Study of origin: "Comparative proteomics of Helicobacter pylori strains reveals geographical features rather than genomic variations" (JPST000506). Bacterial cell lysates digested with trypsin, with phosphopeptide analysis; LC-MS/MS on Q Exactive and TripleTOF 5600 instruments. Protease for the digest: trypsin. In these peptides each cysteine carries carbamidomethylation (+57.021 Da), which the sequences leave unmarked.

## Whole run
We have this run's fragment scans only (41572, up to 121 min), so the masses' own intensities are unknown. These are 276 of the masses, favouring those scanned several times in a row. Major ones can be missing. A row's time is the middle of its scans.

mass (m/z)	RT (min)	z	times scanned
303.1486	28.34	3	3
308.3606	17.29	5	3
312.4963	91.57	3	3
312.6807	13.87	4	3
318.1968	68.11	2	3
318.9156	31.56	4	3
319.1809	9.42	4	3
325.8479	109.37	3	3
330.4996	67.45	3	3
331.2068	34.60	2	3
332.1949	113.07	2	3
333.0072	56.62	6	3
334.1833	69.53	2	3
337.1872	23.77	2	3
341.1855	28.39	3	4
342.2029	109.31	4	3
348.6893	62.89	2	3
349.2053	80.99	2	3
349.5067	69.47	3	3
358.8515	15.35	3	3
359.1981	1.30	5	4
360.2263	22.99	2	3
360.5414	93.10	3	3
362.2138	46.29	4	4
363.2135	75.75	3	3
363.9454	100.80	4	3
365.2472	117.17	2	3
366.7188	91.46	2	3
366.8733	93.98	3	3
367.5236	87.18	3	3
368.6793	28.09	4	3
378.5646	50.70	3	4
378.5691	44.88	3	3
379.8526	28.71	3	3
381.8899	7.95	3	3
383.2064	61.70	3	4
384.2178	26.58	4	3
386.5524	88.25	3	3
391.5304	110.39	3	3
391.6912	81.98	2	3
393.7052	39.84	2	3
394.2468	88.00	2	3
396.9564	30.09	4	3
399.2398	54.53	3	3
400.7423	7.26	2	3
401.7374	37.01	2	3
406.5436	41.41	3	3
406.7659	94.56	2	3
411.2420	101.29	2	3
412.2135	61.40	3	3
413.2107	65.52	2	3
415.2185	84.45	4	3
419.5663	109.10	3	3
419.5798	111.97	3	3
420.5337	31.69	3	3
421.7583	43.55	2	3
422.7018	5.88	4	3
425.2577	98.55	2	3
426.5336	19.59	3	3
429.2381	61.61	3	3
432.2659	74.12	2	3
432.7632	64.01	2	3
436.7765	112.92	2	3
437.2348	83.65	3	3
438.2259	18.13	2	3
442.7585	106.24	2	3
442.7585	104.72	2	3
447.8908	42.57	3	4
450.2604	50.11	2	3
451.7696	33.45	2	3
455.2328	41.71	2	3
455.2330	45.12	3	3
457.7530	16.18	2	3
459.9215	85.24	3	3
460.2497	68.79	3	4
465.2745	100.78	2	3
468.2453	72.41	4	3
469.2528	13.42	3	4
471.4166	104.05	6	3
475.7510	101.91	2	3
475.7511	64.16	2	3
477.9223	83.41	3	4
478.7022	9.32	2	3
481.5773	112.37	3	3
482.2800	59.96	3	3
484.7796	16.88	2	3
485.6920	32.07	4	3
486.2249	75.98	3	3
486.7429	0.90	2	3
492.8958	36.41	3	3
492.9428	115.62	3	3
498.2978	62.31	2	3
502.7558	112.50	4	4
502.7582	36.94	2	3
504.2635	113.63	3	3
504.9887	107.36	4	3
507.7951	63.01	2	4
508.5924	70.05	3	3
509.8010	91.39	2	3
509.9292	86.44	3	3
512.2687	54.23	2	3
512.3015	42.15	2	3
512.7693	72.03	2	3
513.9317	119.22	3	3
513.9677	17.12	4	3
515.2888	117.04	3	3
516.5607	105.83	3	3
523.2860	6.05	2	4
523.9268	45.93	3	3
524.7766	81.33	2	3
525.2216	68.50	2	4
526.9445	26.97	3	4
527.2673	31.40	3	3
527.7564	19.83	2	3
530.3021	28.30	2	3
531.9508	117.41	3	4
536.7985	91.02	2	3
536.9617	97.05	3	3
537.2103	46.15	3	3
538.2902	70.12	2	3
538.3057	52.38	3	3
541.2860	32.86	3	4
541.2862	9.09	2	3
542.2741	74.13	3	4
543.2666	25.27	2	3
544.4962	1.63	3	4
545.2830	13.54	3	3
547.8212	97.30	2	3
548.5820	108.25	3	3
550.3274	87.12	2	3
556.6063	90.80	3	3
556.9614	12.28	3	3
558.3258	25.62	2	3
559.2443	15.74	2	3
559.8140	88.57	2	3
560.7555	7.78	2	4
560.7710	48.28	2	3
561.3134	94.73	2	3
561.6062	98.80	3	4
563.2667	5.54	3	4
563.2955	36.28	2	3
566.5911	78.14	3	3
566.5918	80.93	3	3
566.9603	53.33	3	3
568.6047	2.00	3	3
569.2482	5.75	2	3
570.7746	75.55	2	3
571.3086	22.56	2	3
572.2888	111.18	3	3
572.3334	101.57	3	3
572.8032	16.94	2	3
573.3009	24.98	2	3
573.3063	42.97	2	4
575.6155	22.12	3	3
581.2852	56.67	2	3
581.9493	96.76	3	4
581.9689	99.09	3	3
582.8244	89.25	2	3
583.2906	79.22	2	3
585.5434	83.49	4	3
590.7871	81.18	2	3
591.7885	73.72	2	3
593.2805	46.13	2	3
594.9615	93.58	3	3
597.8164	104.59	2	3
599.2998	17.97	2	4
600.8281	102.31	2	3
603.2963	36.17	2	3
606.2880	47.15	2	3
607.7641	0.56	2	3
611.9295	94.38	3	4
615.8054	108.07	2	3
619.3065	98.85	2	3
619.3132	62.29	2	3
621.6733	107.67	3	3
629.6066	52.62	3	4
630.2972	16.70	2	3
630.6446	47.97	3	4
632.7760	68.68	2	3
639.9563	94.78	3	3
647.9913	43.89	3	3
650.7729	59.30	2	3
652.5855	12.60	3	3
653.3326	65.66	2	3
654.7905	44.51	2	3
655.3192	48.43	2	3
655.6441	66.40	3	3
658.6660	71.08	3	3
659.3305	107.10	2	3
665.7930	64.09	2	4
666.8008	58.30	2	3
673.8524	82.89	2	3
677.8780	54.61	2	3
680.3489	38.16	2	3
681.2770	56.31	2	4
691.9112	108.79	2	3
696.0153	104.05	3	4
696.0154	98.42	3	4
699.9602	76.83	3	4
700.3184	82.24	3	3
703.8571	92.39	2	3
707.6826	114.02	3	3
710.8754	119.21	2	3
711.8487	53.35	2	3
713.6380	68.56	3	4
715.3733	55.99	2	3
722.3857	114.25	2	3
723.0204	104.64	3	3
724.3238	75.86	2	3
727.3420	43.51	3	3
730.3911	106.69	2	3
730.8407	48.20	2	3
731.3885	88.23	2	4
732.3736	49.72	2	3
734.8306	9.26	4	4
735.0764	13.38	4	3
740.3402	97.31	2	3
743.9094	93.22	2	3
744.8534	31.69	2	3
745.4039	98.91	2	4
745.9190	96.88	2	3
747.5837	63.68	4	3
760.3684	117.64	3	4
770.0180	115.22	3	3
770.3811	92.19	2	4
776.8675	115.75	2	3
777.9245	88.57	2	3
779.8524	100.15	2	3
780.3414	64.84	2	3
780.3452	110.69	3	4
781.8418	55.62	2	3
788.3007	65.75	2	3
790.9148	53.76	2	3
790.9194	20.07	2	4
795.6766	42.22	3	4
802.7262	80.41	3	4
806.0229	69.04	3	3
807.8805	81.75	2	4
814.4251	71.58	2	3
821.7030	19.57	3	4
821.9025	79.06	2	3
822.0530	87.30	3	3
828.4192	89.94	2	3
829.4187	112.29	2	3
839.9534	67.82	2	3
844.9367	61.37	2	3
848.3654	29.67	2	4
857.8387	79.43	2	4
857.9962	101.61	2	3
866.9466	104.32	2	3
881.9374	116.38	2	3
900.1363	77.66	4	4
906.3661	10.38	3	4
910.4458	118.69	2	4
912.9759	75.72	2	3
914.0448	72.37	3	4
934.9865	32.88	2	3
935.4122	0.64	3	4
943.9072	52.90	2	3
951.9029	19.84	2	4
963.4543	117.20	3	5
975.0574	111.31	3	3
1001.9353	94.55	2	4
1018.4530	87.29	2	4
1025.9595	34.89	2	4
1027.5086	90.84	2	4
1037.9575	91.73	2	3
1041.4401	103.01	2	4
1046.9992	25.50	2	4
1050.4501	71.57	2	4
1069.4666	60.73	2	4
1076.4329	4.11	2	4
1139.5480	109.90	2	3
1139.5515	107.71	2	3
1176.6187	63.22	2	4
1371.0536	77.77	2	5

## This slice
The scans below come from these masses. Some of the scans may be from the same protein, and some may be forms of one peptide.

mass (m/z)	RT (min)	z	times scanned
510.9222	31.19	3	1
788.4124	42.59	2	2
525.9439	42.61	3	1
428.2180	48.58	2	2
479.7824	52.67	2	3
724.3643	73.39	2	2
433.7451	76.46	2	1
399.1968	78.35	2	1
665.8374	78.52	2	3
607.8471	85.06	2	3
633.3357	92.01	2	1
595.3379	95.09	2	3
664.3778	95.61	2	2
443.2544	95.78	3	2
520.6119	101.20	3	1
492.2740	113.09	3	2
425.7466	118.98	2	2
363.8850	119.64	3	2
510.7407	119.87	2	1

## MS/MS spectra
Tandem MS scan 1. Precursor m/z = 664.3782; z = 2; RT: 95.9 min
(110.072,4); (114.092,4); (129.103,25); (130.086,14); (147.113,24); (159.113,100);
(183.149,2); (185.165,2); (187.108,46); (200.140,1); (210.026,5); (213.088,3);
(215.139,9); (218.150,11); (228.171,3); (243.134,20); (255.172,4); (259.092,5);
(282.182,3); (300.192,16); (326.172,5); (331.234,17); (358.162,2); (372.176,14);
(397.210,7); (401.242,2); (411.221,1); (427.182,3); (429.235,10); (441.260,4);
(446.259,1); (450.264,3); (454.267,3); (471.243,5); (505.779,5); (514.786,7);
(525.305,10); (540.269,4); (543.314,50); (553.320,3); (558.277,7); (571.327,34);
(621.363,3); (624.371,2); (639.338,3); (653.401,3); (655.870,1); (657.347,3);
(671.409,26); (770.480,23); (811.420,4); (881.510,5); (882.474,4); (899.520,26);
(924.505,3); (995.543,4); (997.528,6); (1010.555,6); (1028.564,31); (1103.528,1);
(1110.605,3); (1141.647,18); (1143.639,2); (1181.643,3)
Suggested sequence: SVLEEVKPDLAK
Match probability: 0.99
Lower-ranked matches: none found
From: Cell shape-determining protein MreB (mreB, A0A2A6WC03)
Peak labels: 147.113 is y1+; 218.150 is y2+; 331.234 is y3+; 446.259 is y4+; 543.314 is y5+; 671.409 is y6+; 770.480 is y7+; 899.520 is y8+; 450.264 is y8++; 1028.564 is y9+; 514.786 is y9++; 1141.647 is y10+; 571.327 is y10++; 187.108 is b2+; 300.192 is b3+; 429.235 is b4+; 558.277 is b5+; 657.347 is b6+; 997.528 is b9+; 1110.605 is b10+; 1181.643 is b11+; 129.103 is y1-H2O+; 130.086 is y1-NH3+; 200.140 is y2-H2O+; 525.305 is y5-H2O+; 653.401 is y6-H2O+; 881.510 is y8-H2O+; 441.260 is y8-H2O++; 1010.555 is y9-H2O+; 505.779 is y9-H2O++; 282.182 is b3-H2O+; 411.221 is b4-H2O+; 540.269 is b5-H2O+; 639.338 is b6-H2O+; 159.113 is a2+; 401.242 is a4+; 655.870 is precursor-NH3++; 213.088 is int(PD); 215.139 is int(LE-CO); 228.171 is int(VK); 243.134 is int(LE); 259.092 is int(EE); 326.172 is int(PDL); 358.162 is int(EEV); 372.176 is int(LEE); 397.210 is int(PDLA); 454.267 is int(EVKP); 471.243 is int(VLEE)

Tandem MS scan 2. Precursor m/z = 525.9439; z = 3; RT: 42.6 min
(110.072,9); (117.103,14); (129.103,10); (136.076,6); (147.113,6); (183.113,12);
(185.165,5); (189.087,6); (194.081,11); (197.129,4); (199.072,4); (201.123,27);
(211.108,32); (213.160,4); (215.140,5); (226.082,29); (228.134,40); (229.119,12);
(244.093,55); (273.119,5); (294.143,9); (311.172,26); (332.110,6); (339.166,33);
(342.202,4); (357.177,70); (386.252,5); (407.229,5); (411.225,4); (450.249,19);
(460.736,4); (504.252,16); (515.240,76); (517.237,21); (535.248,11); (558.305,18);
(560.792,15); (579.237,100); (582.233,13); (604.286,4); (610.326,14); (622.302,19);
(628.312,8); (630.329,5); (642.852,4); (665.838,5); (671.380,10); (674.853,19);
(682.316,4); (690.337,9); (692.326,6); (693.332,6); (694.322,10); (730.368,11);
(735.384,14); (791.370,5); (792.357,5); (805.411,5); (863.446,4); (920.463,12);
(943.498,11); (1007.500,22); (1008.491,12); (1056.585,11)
Suggested sequence: VQEVLSGQLGDM(ox)RK
Match probability: 0.99
Lower-ranked matches: none found
From: Tat pathway signal sequence domain protein (F7218_07280, A0A7K1P2V7)
Peak labels: 147.113 is y1+; 450.249 is y3+; 622.302 is y5+; 735.384 is y6+; 863.446 is y7+; 920.463 is y8+; 460.736 is y8++; 1007.500 is y9+; 504.252 is y9++; 560.792 is y10++; 610.326 is y11++; 674.853 is y12++; 228.134 is b2+; 357.177 is b3+; 129.103 is y1-H2O+; 386.252 is y3-CH4SO+; 558.305 is y5-CH4SO+; 604.286 is y5-H2O+; 671.380 is y6-CH4SO+; 943.498 is y9-CH4SO+; 1056.585 is y10-CH4SO+; 642.852 is y12-CH4SO++; 665.838 is y12-H2O++; 730.368 is y13-NH3++; 211.108 is b2-NH3+; 339.166 is b3-H2O+; 273.119 is int(SGQ); 342.202 is int(EVL)

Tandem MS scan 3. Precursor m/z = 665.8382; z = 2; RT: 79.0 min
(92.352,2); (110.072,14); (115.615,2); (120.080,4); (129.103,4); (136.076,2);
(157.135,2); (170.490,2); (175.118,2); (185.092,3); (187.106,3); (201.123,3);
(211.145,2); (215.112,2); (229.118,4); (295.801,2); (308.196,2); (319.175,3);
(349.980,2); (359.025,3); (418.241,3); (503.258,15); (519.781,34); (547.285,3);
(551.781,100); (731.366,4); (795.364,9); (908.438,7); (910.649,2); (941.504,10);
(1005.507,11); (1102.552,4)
Suggested sequence: LDPPITM(ox)EVSGR
Match probability: 0.50
Lower-ranked matches: LDPPLTM(ox)EVSGR - 0.50
Mass alone cannot separate the I and L versions.
From: Cell shape-determining protein MreB (mreB, A0A2A6WC03)
Peak labels, taking the likeliest candidate: 175.118 is y1+; 319.175 is y3+; 418.241 is y4+; 547.285 is y5+; 795.364 is y7+; 908.438 is y8+; 1005.507 is y9+; 503.258 is y9++; 1102.552 is y10+; 551.781 is y10++; 229.118 is b2+; 215.112 is y2-NH3+; 731.366 is y7-CH4SO+; 941.504 is y9-CH4SO+; 519.781 is y10-CH4SO++; 201.123 is a2+; 187.106 is int(VS); 211.145 is int(PI); 308.196 is int(PPI)

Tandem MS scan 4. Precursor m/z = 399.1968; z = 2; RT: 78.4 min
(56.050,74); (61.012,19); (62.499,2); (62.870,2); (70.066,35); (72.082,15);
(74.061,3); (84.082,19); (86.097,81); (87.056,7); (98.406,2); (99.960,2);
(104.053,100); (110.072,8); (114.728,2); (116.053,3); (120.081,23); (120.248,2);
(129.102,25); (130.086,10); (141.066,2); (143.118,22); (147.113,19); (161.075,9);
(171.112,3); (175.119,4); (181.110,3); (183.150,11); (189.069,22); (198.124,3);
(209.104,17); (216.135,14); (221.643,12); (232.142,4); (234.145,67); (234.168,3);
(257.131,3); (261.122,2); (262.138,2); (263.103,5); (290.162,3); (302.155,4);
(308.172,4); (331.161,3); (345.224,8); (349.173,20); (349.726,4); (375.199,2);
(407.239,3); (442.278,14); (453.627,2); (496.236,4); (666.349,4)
Suggested sequence: MGLFDSK
Match probability: 0.99
Lower-ranked matches: none found
From: Cell shape-determining protein MreB (mreB, A0A2A6WC03)
Peak labels: 147.113 is y1+; 234.145 is y2+; 349.173 is y3+; 496.236 is y4+; 666.349 is y6+; 189.069 is b2+; 302.155 is b3+; 129.102 is y1-H2O+; 130.086 is y1-NH3+; 216.135 is y2-H2O+; 331.161 is y3-H2O+; 161.075 is a2+; 143.118 is int(GL-CO); 171.112 is int(GL); 263.103 is int(FD); 84.082 is immonium K-NH3; 86.097 is immonium L/I; 104.053 is immonium M; 120.081 is immonium F

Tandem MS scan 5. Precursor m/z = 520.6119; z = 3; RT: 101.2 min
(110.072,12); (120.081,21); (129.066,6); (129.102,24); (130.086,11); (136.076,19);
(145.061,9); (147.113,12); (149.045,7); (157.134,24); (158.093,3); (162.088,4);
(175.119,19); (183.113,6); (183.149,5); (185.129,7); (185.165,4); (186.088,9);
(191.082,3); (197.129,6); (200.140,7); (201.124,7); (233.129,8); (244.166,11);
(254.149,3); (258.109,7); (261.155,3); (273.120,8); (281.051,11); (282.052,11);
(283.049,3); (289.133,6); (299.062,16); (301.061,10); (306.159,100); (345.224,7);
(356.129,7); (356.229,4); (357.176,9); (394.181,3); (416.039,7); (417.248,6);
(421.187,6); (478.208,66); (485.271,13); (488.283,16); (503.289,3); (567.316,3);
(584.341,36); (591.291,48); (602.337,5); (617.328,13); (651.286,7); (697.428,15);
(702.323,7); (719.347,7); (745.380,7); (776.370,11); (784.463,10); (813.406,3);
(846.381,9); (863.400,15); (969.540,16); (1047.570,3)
Suggested sequence: KVQEVLSGQLGDMR
Match probability: 0.99
Lower-ranked matches: none found
From: Tat pathway signal sequence domain protein (F7218_07280, A0A7K1P2V7)
Peak labels: 175.119 is y1+; 306.159 is y2+; 421.187 is y3+; 478.208 is y4+; 591.291 is y5+; 719.347 is y6+; 776.370 is y7+; 863.400 is y8+; 356.229 is b3+; 485.271 is b4+; 584.341 is b5+; 697.428 is b6+; 784.463 is b7+; 969.540 is b9+; 158.093 is y1-NH3+; 289.133 is y2-NH3+; 702.323 is y6-NH3+; 846.381 is y8-NH3+; 567.316 is b5-NH3+; 145.061 is int(SG); 183.113 is int(LS-H2O); 186.088 is int(GQ); 201.124 is int(LS); 258.109 is int(QE); 273.120 is int(SGQ); 357.176 is int(VQE)

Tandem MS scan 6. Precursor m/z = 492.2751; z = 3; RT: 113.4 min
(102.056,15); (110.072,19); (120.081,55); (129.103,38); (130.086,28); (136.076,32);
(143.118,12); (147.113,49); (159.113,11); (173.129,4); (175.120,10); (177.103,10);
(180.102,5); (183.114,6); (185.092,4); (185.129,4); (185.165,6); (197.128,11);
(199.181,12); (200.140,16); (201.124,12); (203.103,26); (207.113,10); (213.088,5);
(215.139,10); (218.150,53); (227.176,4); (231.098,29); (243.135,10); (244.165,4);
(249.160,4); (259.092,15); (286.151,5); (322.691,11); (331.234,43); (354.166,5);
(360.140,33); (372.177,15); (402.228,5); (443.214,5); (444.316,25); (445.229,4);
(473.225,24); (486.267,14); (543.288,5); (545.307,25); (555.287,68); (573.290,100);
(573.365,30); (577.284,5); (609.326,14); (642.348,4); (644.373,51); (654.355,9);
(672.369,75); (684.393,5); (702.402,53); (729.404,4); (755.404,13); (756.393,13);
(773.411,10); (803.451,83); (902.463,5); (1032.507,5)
Suggested sequence: ERLSSVTEEIIAK
Match probability: 0.99
Lower-ranked matches: none found
From: Uncharacterized protein (HK440_02580, A0AAE7AQD5)
Peak labels: 147.113 is y1+; 218.150 is y2+; 331.234 is y3+; 444.316 is y4+; 573.365 is y5+; 702.402 is y6+; 803.451 is y7+; 402.228 is y7++; 286.151 is b2+; 486.267 is b4+; 573.290 is b5+; 672.369 is b6+; 773.411 is b7+; 902.463 is b8+; 129.103 is y1-H2O+; 130.086 is y1-NH3+; 200.140 is y2-H2O+; 201.124 is y2-NH3+; 684.393 is y6-H2O+; 555.287 is b5-H2O+; 654.355 is b6-H2O+; 755.404 is b7-H2O+; 756.393 is b7-NH3+; 443.214 is b8-NH3++; 102.056 is a1+; 545.307 is a5+; 644.373 is a6+; 185.129 is int(IA); 199.181 is int(II-CO); 203.103 is int(TE-CO); 213.088 is int(TE-H2O); 215.139 is int(EI-CO); 227.176 is int(II); 231.098 is int(TE); 243.135 is int(EI); 259.092 is int(EE); 354.166 is int(EEI-H2O); 360.140 is int(TEE); 372.177 is int(EEI); 473.225 is int(TEEI)

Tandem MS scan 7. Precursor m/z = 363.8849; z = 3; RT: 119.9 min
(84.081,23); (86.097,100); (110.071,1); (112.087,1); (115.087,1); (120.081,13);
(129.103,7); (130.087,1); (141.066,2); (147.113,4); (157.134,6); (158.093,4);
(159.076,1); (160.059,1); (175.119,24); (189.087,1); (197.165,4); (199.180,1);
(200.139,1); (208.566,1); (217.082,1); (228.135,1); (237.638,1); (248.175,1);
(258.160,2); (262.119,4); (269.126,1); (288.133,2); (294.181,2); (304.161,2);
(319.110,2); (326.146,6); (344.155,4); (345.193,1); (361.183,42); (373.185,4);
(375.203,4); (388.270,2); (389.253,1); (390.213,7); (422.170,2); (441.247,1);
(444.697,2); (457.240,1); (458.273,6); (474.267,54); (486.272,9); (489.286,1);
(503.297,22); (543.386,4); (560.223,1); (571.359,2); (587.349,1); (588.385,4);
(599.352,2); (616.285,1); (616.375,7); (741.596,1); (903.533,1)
Suggested sequence: KFNLLIGER
Match probability: 0.99
Lower-ranked matches: none found
From: Cell shape-determining protein MreB (mreB, A0A2A6WC03)
Peak labels: 175.119 is y1+; 304.161 is y2+; 361.183 is y3+; 474.267 is y4+; 237.638 is y4++; 587.349 is y5+; 294.181 is y5++; 390.213 is b3+; 503.297 is b4+; 616.375 is b5+; 458.273 is b8++; 158.093 is y1-NH3+; 344.155 is y3-NH3+; 457.240 is y4-NH3+; 258.160 is b2-H2O+; 373.185 is b3-NH3+; 486.272 is b4-NH3+; 599.352 is b5-NH3+; 248.175 is a2+; 588.385 is a5+; 200.139 is int(NL-CO); 228.135 is int(NL); 262.119 is int(FN); 375.203 is int(FNL); 84.081 is immonium K-NH3; 86.097 is immonium L/I; 112.087 is immonium R-NH3; 120.081 is immonium F

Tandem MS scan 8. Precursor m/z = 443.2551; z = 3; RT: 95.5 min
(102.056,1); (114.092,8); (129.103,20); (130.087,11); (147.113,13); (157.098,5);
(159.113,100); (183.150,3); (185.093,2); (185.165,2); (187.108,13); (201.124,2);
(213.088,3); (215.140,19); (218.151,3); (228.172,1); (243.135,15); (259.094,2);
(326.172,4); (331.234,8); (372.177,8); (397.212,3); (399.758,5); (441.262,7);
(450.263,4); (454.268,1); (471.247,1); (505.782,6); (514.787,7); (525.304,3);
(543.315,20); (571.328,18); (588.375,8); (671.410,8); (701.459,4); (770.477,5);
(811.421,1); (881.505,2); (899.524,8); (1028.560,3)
Same neutral mass as scan 1, in a different charge state and at about the same time. Recurring here: that scan's y5+, y6+, y7+, y8+, y8++, y9+, y9++ and y10++.
Suggested sequence: SVLEEVKPDLAK
Match probability: 0.99
Lower-ranked matches: none found
From: Cell shape-determining protein MreB (mreB, A0A2A6WC03)
Peak labels: 147.113 is y1+; 218.151 is y2+; 331.234 is y3+; 543.315 is y5+; 671.410 is y6+; 770.477 is y7+; 899.524 is y8+; 450.263 is y8++; 1028.560 is y9+; 514.787 is y9++; 571.328 is y10++; 187.108 is b2+; 129.103 is y1-H2O+; 130.087 is y1-NH3+; 201.124 is y2-NH3+; 525.304 is y5-H2O+; 881.505 is y8-H2O+; 441.262 is y8-H2O++; 505.782 is y9-H2O++; 159.113 is a2+; 185.093 is int(PD-CO); 213.088 is int(PD); 215.140 is int(LE-CO); 228.172 is int(VK); 243.135 is int(LE); 259.094 is int(EE); 326.172 is int(PDL); 372.177 is int(LEE); 397.212 is int(PDLA); 454.268 is int(EVKP); 471.247 is int(VLEE); 102.056 is immonium E

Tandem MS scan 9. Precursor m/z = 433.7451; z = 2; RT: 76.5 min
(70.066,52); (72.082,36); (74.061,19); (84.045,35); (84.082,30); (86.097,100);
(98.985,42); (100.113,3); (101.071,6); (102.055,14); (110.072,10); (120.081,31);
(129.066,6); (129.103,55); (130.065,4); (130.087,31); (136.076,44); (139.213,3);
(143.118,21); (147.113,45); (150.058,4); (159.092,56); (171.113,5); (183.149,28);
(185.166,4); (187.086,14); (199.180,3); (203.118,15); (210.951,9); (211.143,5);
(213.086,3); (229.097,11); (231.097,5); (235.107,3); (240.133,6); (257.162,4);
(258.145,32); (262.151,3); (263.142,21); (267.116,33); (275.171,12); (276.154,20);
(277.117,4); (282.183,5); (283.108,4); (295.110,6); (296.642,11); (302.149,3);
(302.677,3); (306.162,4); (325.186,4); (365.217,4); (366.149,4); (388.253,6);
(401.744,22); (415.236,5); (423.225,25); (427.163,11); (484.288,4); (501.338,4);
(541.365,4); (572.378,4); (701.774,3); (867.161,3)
Suggested sequence: M(ox)FALIQK
Match probability: 0.80
Lower-ranked matches: M(ox)FAIIQK - 0.15
Mass alone cannot separate the I and L versions.
From: Uncharacterized protein (HK440_02580, A0AAE7AQD5)
Peak labels, taking the likeliest candidate: 147.113 is y1+; 275.171 is y2+; 388.253 is y3+; 501.338 is y4+; 572.378 is y5+; 295.110 is b2+; 366.149 is b3+; 129.103 is y1-H2O+; 130.087 is y1-NH3+; 257.162 is y2-H2O+; 258.145 is y2-NH3+; 302.149 is b3-CH4SO+; 415.236 is b4-CH4SO+; 267.116 is a2+; 401.744 is precursor-CH4SO++; 84.045 is immonium Q-NH3; 84.082 is immonium K-NH3; 86.097 is immonium L/I; 101.071 is immonium Q; 120.081 is immonium F

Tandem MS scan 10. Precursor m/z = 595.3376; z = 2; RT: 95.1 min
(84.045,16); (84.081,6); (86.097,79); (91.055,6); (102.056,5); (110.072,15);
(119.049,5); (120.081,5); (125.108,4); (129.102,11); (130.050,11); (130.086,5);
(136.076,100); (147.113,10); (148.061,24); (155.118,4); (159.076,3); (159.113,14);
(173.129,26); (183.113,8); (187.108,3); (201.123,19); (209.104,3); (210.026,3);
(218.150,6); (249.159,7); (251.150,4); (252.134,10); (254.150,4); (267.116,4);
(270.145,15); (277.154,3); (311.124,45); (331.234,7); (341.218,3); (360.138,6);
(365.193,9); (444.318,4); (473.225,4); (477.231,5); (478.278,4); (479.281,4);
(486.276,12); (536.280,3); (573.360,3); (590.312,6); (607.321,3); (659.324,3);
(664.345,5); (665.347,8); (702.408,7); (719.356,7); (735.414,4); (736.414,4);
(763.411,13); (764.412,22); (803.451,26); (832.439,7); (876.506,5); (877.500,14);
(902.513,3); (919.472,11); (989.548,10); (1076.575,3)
Compared with scan 6, the neutral mass is about 285.14 Da lighter. The peaks in common include that scan's y1+, y2+, y3+, y4+, y5+, y6+ and y7+. Shifted by that mass: scan 6's b4+ to 201.123 (b2+ here).
Suggested sequence: LSSVTEEIIAK
Match probability: 0.99
Lower-ranked matches: none found
From: Uncharacterized protein (HK440_02580, A0AAE7AQD5)
Peak labels: 147.113 is y1+; 218.150 is y2+; 331.234 is y3+; 444.318 is y4+; 573.360 is y5+; 702.408 is y6+; 803.451 is y7+; 902.513 is y8+; 989.548 is y9+; 1076.575 is y10+; 201.123 is b2+; 129.102 is y1-H2O+; 130.086 is y1-NH3+; 486.276 is y9-H2O++; 183.113 is b2-H2O+; 270.145 is b3-H2O+; 173.129 is a2+; 360.138 is int(TEE); 473.225 is int(TEEI); 84.045 is immonium E-H2O; 84.081 is immonium K-NH3; 86.097 is immonium L/I; 102.056 is immonium E
Likely co-fragmented peptide: ASISLELSNEK (2+), giving 159.076 is b2+; 477.231 is y4+; 590.312 is y5+; 719.356 is y6+; 832.439 is y7+; 919.472 is y8+

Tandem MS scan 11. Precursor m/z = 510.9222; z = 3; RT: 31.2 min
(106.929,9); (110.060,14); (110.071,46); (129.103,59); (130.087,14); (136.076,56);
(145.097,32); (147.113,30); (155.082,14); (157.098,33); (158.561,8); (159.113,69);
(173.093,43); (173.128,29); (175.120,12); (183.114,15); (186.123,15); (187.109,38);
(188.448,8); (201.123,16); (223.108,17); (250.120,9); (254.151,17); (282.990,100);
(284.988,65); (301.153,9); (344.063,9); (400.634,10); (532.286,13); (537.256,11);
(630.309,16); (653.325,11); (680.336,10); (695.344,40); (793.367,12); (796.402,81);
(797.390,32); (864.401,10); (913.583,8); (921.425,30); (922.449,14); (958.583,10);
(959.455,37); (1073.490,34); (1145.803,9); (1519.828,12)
Suggested sequence: ATVSVNYTYDNKR
Match probability: 0.99
Lower-ranked matches: none found
From: Lipoprotein (HPATCC43504_00154, A0AAD1DAB6)
Peak labels: 175.120 is y1+; 532.286 is y4+; 695.344 is y5+; 796.402 is y6+; 959.455 is y7+; 1073.490 is y8+; 537.256 is y8++; 630.309 is y10++; 173.093 is b2+; 155.082 is b2-H2O+; 254.151 is b3-H2O+; 145.097 is a2+; 301.153 is int(SVN); 136.076 is immonium Y

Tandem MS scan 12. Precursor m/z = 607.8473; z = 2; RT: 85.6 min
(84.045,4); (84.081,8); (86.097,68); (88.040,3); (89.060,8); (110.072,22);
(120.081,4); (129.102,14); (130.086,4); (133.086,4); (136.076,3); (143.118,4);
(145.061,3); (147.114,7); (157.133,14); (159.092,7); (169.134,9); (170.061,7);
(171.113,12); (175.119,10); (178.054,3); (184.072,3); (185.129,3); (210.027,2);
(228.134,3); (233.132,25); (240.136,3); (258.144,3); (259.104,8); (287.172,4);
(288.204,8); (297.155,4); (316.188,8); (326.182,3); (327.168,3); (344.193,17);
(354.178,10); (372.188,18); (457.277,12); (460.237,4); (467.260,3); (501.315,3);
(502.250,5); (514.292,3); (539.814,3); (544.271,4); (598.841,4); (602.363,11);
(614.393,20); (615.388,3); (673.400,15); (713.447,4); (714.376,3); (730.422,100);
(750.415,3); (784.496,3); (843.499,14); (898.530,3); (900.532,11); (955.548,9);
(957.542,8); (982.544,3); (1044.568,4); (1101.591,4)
Suggested sequence: IGSGGIGATNVLR
Match probability: 0.99
Lower-ranked matches: none found
From: Glycerol-3-phosphate acyltransferase (plsY, O26039)
Peak labels: 175.119 is y1+; 288.204 is y2+; 501.315 is y4+; 602.363 is y5+; 673.400 is y6+; 730.422 is y7+; 843.499 is y8+; 900.532 is y9+; 957.542 is y10+; 1044.568 is y11+; 1101.591 is y12+; 171.113 is b2+; 258.144 is b3+; 372.188 is b5+; 714.376 is b9+; 240.136 is b3-H2O+; 297.155 is b4-H2O+; 354.178 is b5-H2O+; 467.260 is b6-H2O+; 143.118 is a2+; 344.193 is a5+; 598.841 is precursor-H2O++; 145.061 is int(GS); 228.134 is int(GGI); 259.104 is int(GSGG); 86.097 is immonium L/I

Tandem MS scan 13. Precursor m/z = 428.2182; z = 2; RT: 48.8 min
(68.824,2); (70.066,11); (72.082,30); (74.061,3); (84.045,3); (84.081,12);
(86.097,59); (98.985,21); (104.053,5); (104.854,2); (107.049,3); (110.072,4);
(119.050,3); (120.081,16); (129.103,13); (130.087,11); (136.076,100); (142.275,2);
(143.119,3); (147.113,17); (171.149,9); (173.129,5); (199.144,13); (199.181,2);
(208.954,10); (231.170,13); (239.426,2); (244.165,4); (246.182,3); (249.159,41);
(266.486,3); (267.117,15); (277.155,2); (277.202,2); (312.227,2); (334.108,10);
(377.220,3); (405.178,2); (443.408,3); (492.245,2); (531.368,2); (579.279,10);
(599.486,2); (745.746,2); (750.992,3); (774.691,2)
Suggested sequence: YLSDMVK
Match probability: 0.99
Lower-ranked matches: none found
From: Cell shape-determining protein MreB (mreB, A0A2A6WC03)
Peak labels: 147.113 is y1+; 246.182 is y2+; 377.220 is y3+; 492.245 is y4+; 579.279 is y5+; 277.155 is b2+; 129.103 is y1-H2O+; 130.087 is y1-NH3+; 249.159 is a2+; 334.108 is int(SDM); 72.082 is immonium V; 84.081 is immonium K-NH3; 86.097 is immonium L/I; 104.053 is immonium M; 136.076 is immonium Y

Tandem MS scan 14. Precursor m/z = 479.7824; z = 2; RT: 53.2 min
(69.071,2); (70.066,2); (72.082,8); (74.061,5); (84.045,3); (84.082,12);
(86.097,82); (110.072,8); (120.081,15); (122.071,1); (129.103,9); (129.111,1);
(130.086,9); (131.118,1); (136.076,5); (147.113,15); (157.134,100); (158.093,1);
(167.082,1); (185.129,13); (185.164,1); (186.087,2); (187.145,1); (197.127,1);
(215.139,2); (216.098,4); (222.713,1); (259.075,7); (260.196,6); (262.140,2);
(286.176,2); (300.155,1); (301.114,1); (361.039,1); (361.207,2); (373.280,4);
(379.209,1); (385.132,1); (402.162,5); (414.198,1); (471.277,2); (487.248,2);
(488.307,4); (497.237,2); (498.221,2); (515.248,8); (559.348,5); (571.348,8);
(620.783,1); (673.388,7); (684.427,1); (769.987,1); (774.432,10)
Suggested sequence: AITNADLIK
Match probability: 0.50
Lower-ranked matches: AITNADLLK - 0.50
Mass alone cannot separate the I and L versions.
From: Tat pathway signal sequence domain protein (F7218_07280, A0A7K1P2V7)
Peak labels, taking the likeliest candidate: 147.113 is y1+; 260.196 is y2+; 373.280 is y3+; 488.307 is y4+; 559.348 is y5+; 673.388 is y6+; 774.432 is y7+; 185.129 is b2+; 286.176 is b3+; 129.103 is y1-H2O+; 130.086 is y1-NH3+; 379.209 is y7-NH3++; 157.134 is a2+; 158.093 is int(NA-CO); 186.087 is int(NA); 187.145 is int(IT-CO); 197.127 is int(IT-H2O); 215.139 is int(IT); 216.098 is int(TN); 300.155 is int(ADL); 301.114 is int(NAD); 402.162 is int(TNAD); 414.198 is int(NADL); 74.061 is immonium T; 84.082 is immonium K-NH3; 86.097 is immonium L/I

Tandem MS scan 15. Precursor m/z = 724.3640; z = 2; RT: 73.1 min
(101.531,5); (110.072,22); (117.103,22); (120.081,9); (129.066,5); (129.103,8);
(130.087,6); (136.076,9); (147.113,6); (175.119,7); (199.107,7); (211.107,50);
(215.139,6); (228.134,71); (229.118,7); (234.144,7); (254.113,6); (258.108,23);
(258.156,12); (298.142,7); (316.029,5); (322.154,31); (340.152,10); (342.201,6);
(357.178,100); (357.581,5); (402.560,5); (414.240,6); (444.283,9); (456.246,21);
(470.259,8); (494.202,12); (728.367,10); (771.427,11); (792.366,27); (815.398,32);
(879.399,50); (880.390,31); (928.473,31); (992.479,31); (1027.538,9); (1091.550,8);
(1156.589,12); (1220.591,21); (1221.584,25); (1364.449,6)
Against scan 2, this peptide measures about 128.10 Da lighter. Shared peaks include that scan's b2+ and b3+. Shifted by that mass: that scan's y3+ to 322.154 (y2+ here), y5+ to 494.202 (y4+ here), y8+ to 792.366 (y7+ here), y9+ to 879.399 (y8+ here).
Suggested sequence: VQEVLSGQLGDM(ox)R
Match probability: 0.99
Lower-ranked matches: none found
From: Tat pathway signal sequence domain protein (F7218_07280, A0A7K1P2V7)
Peak labels: 175.119 is y1+; 322.154 is y2+; 494.202 is y4+; 792.366 is y7+; 879.399 is y8+; 992.479 is y9+; 1091.550 is y10+; 1220.591 is y11+; 228.134 is b2+; 357.178 is b3+; 456.246 is b4+; 258.156 is y2-CH4SO+; 728.367 is y7-CH4SO+; 815.398 is y8-CH4SO+; 1156.589 is y11-CH4SO+; 211.107 is b2-NH3+; 340.152 is b3-NH3+; 229.118 is int(EV); 258.108 is int(QE); 342.201 is int(EVL); 470.259 is int(QEVL); 1221.584 is y11+ M+1

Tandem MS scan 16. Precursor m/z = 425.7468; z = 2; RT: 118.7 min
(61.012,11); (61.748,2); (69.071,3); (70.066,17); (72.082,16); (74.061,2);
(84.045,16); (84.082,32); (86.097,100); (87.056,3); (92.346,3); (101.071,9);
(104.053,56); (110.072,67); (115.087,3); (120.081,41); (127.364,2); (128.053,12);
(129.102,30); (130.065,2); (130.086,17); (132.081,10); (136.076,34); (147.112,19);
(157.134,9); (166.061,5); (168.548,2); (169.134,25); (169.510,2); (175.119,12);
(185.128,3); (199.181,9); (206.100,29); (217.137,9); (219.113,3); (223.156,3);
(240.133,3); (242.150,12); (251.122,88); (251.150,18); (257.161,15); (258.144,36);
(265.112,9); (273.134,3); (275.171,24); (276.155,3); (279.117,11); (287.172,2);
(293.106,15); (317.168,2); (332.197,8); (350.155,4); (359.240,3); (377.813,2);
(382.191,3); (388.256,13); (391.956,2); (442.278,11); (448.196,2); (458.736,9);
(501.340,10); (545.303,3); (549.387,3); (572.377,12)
Suggested sequence: MFALIQK
Match probability: 0.80
Lower-ranked matches: MFAIIQK - 0.15
Mass alone cannot separate the I and L versions.
From: Uncharacterized protein (HK440_02580, A0AAE7AQD5)
Peak labels, taking the likeliest candidate: 147.112 is y1+; 275.171 is y2+; 388.256 is y3+; 501.340 is y4+; 572.377 is y5+; 279.117 is b2+; 350.155 is b3+; 129.102 is y1-H2O+; 130.086 is y1-NH3+; 257.161 is y2-H2O+; 258.144 is y2-NH3+; 251.122 is a2+; 157.134 is int(AL-CO); 185.128 is int(AL); 219.113 is int(FA); 242.150 is int(IQ); 332.197 is int(FAL); 84.045 is immonium Q-NH3; 84.082 is immonium K-NH3; 86.097 is immonium L/I; 101.071 is immonium Q; 104.053 is immonium M; 120.081 is immonium F

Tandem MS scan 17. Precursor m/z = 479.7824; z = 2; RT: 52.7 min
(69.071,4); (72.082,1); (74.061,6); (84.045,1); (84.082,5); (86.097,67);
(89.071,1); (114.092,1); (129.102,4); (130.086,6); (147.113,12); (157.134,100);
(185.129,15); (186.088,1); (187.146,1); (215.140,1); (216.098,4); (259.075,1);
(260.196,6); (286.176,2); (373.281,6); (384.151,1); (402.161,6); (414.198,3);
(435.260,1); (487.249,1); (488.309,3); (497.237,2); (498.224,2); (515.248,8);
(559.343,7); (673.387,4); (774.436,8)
Suggested sequence: AITNADLIK
Match probability: 0.50
Lower-ranked matches: AITNADLLK - 0.50
Mass alone cannot separate the I and L versions.
From: Tat pathway signal sequence domain protein (F7218_07280, A0A7K1P2V7)
Peak labels, taking the likeliest candidate: 147.113 is y1+; 260.196 is y2+; 373.281 is y3+; 488.309 is y4+; 559.343 is y5+; 673.387 is y6+; 774.436 is y7+; 185.129 is b2+; 286.176 is b3+; 129.102 is y1-H2O+; 130.086 is y1-NH3+; 435.260 is y8-H2O++; 157.134 is a2+; 186.088 is int(NA); 187.146 is int(IT-CO); 215.140 is int(IT); 216.098 is int(TN); 402.161 is int(TNAD); 414.198 is int(NADL); 74.061 is immonium T; 84.082 is immonium K-NH3; 86.097 is immonium L/I

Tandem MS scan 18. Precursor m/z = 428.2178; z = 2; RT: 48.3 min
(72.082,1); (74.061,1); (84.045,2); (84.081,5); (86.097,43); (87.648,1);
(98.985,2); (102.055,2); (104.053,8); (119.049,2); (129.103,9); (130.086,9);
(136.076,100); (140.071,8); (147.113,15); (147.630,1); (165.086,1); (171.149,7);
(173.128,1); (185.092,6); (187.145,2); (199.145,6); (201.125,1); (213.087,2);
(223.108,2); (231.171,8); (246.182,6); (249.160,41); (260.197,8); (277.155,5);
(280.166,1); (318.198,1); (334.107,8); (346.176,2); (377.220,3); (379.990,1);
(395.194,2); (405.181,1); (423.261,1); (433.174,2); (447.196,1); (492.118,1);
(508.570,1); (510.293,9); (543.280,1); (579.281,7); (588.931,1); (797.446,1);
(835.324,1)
Same precursor as scan 13. Recurring here: that scan's b2+, y1+, y2+, y3+ and y5+.
Suggested sequence: YLSDMVK
Match probability: 0.85
Lower-ranked matches: none found
From: Cell shape-determining protein MreB (mreB, A0A2A6WC03)
Peak labels: 147.113 is y1+; 246.182 is y2+; 377.220 is y3+; 579.281 is y5+; 277.155 is b2+; 129.103 is y1-H2O+; 130.086 is y1-NH3+; 346.176 is b3-H2O+; 249.160 is a2+; 173.128 is int(LS-CO); 201.125 is int(LS); 334.107 is int(SDM); 433.174 is int(SDMV); 72.082 is immonium V; 84.081 is immonium K-NH3; 86.097 is immonium L/I; 104.053 is immonium M; 136.076 is immonium Y

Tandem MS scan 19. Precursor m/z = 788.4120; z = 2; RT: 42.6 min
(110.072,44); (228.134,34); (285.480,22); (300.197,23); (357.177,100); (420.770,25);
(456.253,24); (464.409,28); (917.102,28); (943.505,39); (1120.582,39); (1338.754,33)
Relative to scan 15, this peptide measures about 128.10 Da heavier. Shared peaks include scan 15's b2+, b3+ and b4+. Shifted by that mass: that scan's y9+ to 1120.582 (y10+ here).
Suggested sequence: VQEVLSGQLGDM(ox)RK
Match probability: 0.60
Lower-ranked matches: none found
From: Tat pathway signal sequence domain protein (F7218_07280, A0A7K1P2V7), if the peptide is right
Peak labels: 1120.582 is y10+; 228.134 is b2+; 357.177 is b3+; 456.253 is b4+

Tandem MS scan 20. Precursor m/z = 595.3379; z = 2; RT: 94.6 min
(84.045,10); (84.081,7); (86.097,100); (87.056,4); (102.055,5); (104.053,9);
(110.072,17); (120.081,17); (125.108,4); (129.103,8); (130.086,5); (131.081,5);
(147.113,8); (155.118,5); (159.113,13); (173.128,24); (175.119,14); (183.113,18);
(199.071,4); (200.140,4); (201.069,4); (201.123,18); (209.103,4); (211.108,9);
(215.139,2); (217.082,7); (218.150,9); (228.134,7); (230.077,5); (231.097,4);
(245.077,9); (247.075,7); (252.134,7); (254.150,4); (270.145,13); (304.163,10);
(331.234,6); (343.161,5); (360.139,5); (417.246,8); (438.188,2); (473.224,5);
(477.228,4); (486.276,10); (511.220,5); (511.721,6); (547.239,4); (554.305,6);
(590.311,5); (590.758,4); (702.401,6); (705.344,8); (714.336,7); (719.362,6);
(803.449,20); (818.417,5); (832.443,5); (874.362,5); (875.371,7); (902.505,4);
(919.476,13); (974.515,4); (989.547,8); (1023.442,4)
The same precursor as scan 10. The peaks in common include scan 10's b2+, y1+, y2+, y3+, y6+, y7+ and y9+.
Suggested sequence: LSSVTEEIIAK
Match probability: 0.99
Lower-ranked matches: none found
From: Uncharacterized protein (HK440_02580, A0AAE7AQD5)
Peak labels: 147.113 is y1+; 218.150 is y2+; 331.234 is y3+; 702.401 is y6+; 803.449 is y7+; 989.547 is y9+; 201.123 is b2+; 129.103 is y1-H2O+; 130.086 is y1-NH3+; 200.140 is y2-H2O+; 486.276 is y9-H2O++; 183.113 is b2-H2O+; 270.145 is b3-H2O+; 173.128 is a2+; 231.097 is int(TE); 360.139 is int(TEE); 473.224 is int(TEEI); 84.045 is immonium E-H2O; 84.081 is immonium K-NH3; 86.097 is immonium L/I; 102.055 is immonium E
Likely co-fragmented peptide: LNDEESAFCCHLER (3+), giving 175.119 is y1+; 228.134 is b2+; 304.163 is y2+; 343.161 is b3+; 417.246 is y3+; 554.305 is y4+; 714.336 is y5+; 874.362 is y6+

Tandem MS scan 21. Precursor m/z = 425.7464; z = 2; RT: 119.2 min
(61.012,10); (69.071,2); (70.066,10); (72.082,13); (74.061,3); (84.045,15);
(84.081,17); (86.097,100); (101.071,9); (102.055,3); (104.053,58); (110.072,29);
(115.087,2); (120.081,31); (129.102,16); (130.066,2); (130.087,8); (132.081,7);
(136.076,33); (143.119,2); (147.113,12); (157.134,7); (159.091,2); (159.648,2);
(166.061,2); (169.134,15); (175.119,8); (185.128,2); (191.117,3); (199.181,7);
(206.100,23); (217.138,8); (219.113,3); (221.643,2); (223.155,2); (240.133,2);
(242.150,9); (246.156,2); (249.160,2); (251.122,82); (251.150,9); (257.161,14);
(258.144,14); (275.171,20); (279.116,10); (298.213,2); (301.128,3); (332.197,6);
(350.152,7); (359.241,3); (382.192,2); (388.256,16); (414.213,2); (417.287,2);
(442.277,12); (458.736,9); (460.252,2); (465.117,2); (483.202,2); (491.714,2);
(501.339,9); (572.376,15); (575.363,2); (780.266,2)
Suggested sequence: MFALIQK
Match probability: 0.80
Lower-ranked matches: MFAIIQK - 0.15
Mass alone cannot separate the I and L versions.
From: Uncharacterized protein (HK440_02580, A0AAE7AQD5)
Peak labels, taking the likeliest candidate: 147.113 is y1+; 275.171 is y2+; 388.256 is y3+; 501.339 is y4+; 572.376 is y5+; 279.116 is b2+; 350.152 is b3+; 129.102 is y1-H2O+; 130.087 is y1-NH3+; 257.161 is y2-H2O+; 258.144 is y2-NH3+; 251.122 is a2+; 157.134 is int(AL-CO); 185.128 is int(AL); 191.117 is int(FA-CO); 219.113 is int(FA); 242.150 is int(IQ); 298.213 is int(ALI); 332.197 is int(FAL); 84.045 is immonium Q-NH3; 84.081 is immonium K-NH3; 86.097 is immonium L/I; 101.071 is immonium Q; 104.053 is immonium M; 120.081 is immonium F

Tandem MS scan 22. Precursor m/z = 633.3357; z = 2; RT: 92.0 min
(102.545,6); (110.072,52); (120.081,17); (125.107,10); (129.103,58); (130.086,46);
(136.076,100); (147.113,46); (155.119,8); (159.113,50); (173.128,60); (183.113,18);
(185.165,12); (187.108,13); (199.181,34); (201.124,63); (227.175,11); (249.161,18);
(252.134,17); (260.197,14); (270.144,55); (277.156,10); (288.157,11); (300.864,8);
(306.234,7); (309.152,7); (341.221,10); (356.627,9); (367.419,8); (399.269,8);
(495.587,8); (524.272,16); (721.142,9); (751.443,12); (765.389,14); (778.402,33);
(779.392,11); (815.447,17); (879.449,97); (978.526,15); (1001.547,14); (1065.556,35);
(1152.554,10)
Suggested sequence: LSSVTEEM(ox)ILK
Match probability: 0.99
Lower-ranked matches: none found
From: a variant or close relative of Uncharacterized protein (HK440_02580, A0AAE7AQD5)
Peak labels: 147.113 is y1+; 260.197 is y2+; 778.402 is y6+; 879.449 is y7+; 978.526 is y8+; 1065.556 is y9+; 201.124 is b2+; 288.157 is b3+; 129.103 is y1-H2O+; 130.086 is y1-NH3+; 524.272 is y9-H2O++; 183.113 is b2-H2O+; 270.144 is b3-H2O+; 173.128 is a2+; 159.113 is int(SV-CO); 187.108 is int(SV); 199.181 is int(IL-CO); 227.175 is int(IL)

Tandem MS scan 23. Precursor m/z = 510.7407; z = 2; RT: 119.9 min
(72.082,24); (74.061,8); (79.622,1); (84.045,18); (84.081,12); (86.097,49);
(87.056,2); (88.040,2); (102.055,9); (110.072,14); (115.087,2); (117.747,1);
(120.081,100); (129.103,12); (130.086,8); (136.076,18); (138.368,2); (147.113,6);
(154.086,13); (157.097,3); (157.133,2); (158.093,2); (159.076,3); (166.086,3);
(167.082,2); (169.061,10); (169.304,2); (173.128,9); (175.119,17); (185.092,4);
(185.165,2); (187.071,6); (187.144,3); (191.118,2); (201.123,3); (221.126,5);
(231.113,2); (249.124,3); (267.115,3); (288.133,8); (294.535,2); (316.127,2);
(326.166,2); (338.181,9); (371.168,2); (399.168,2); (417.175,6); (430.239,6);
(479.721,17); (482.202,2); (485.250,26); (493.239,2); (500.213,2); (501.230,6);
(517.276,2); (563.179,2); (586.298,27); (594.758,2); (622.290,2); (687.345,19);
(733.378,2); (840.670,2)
Suggested sequence: EGFTTFYR
Match probability: 0.99
Lower-ranked matches: none found
From: Lipoprotein (HPATCC43504_00154, A0AAD1DAB6)
Peak labels: 175.119 is y1+; 338.181 is y2+; 485.250 is y3+; 586.298 is y4+; 687.345 is y5+; 187.071 is b2+; 158.093 is y1-NH3+; 169.061 is b2-H2O+; 316.127 is b3-H2O+; 417.175 is b4-H2O+; 102.055 is a1+; 159.076 is a2+; 221.126 is int(FT-CO); 231.113 is int(FT-H2O); 249.124 is int(FT); 74.061 is immonium T; 84.045 is immonium E-H2O; 120.081 is immonium F; 136.076 is immonium Y

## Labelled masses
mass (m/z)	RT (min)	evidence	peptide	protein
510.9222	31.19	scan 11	ATVSVNYTYDNKR	Lipoprotein (A0AAD1DAB6)
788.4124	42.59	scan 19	VQEVLSGQLGDM(ox)RK (uncertain)	Tat pathway signal sequence domain protein (A0A7K1P2V7), if the peptide is right
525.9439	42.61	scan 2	VQEVLSGQLGDM(ox)RK	Tat pathway signal sequence domain protein (A0A7K1P2V7)
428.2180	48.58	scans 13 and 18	YLSDMVK	mreB
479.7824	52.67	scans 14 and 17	AITNADLIK (I or L uncertain)	Tat pathway signal sequence domain protein (A0A7K1P2V7)
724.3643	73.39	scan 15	VQEVLSGQLGDM(ox)R	Tat pathway signal sequence domain protein (A0A7K1P2V7)
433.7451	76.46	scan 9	M(ox)FALIQK (I or L uncertain)	Uncharacterized protein (A0AAE7AQD5)
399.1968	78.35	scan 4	MGLFDSK	mreB
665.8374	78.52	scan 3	LDPPITM(ox)EVSGR (I or L uncertain)	mreB
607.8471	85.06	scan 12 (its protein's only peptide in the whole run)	IGSGGIGATNVLR	plsY (rests on one peptide)
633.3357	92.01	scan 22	LSSVTEEM(ox)ILK	a variant or close relative of Uncharacterized protein (A0AAE7AQD5)
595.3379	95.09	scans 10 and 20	LSSVTEEIIAK	Uncharacterized protein (A0AAE7AQD5)
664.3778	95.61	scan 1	SVLEEVKPDLAK	mreB
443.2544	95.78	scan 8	SVLEEVKPDLAK	mreB
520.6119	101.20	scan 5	KVQEVLSGQLGDMR	Tat pathway signal sequence domain protein (A0A7K1P2V7)
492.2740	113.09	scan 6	ERLSSVTEEIIAK	Uncharacterized protein (A0AAE7AQD5)
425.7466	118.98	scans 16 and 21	MFALIQK (I or L uncertain)	Uncharacterized protein (A0AAE7AQD5)
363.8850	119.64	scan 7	KFNLLIGER	mreB
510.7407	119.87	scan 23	EGFTTFYR	Lipoprotein (A0AAD1DAB6)

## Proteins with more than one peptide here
- Scans 1, 3, 4, 7, 8, 13 and 18: 5 peptides of Cell shape-determining protein MreB (mreB, A0A2A6WC03). These scans cover residues 44-50, 206-214, 229-240, 274-285 and 307-313 of its 347 residues.
- Scans 2, 5, 14, 15 and 17: 4 peptides of Tat pathway signal sequence domain protein (F7218_07280, A0A7K1P2V7). These scans cover residues 25-33 and 54-68 of its 88 residues. Scan 19 may belong here too.
- Scans 6, 9, 10, 16, 20, 21 and 22: 4 peptides of Uncharacterized protein (HK440_02580, A0AAE7AQD5) or of its close relatives.
- Scans 11 and 23: 2 peptides of Lipoprotein (HPATCC43504_00154, A0AAD1DAB6). These scans cover residues 112-132 of its 189 residues.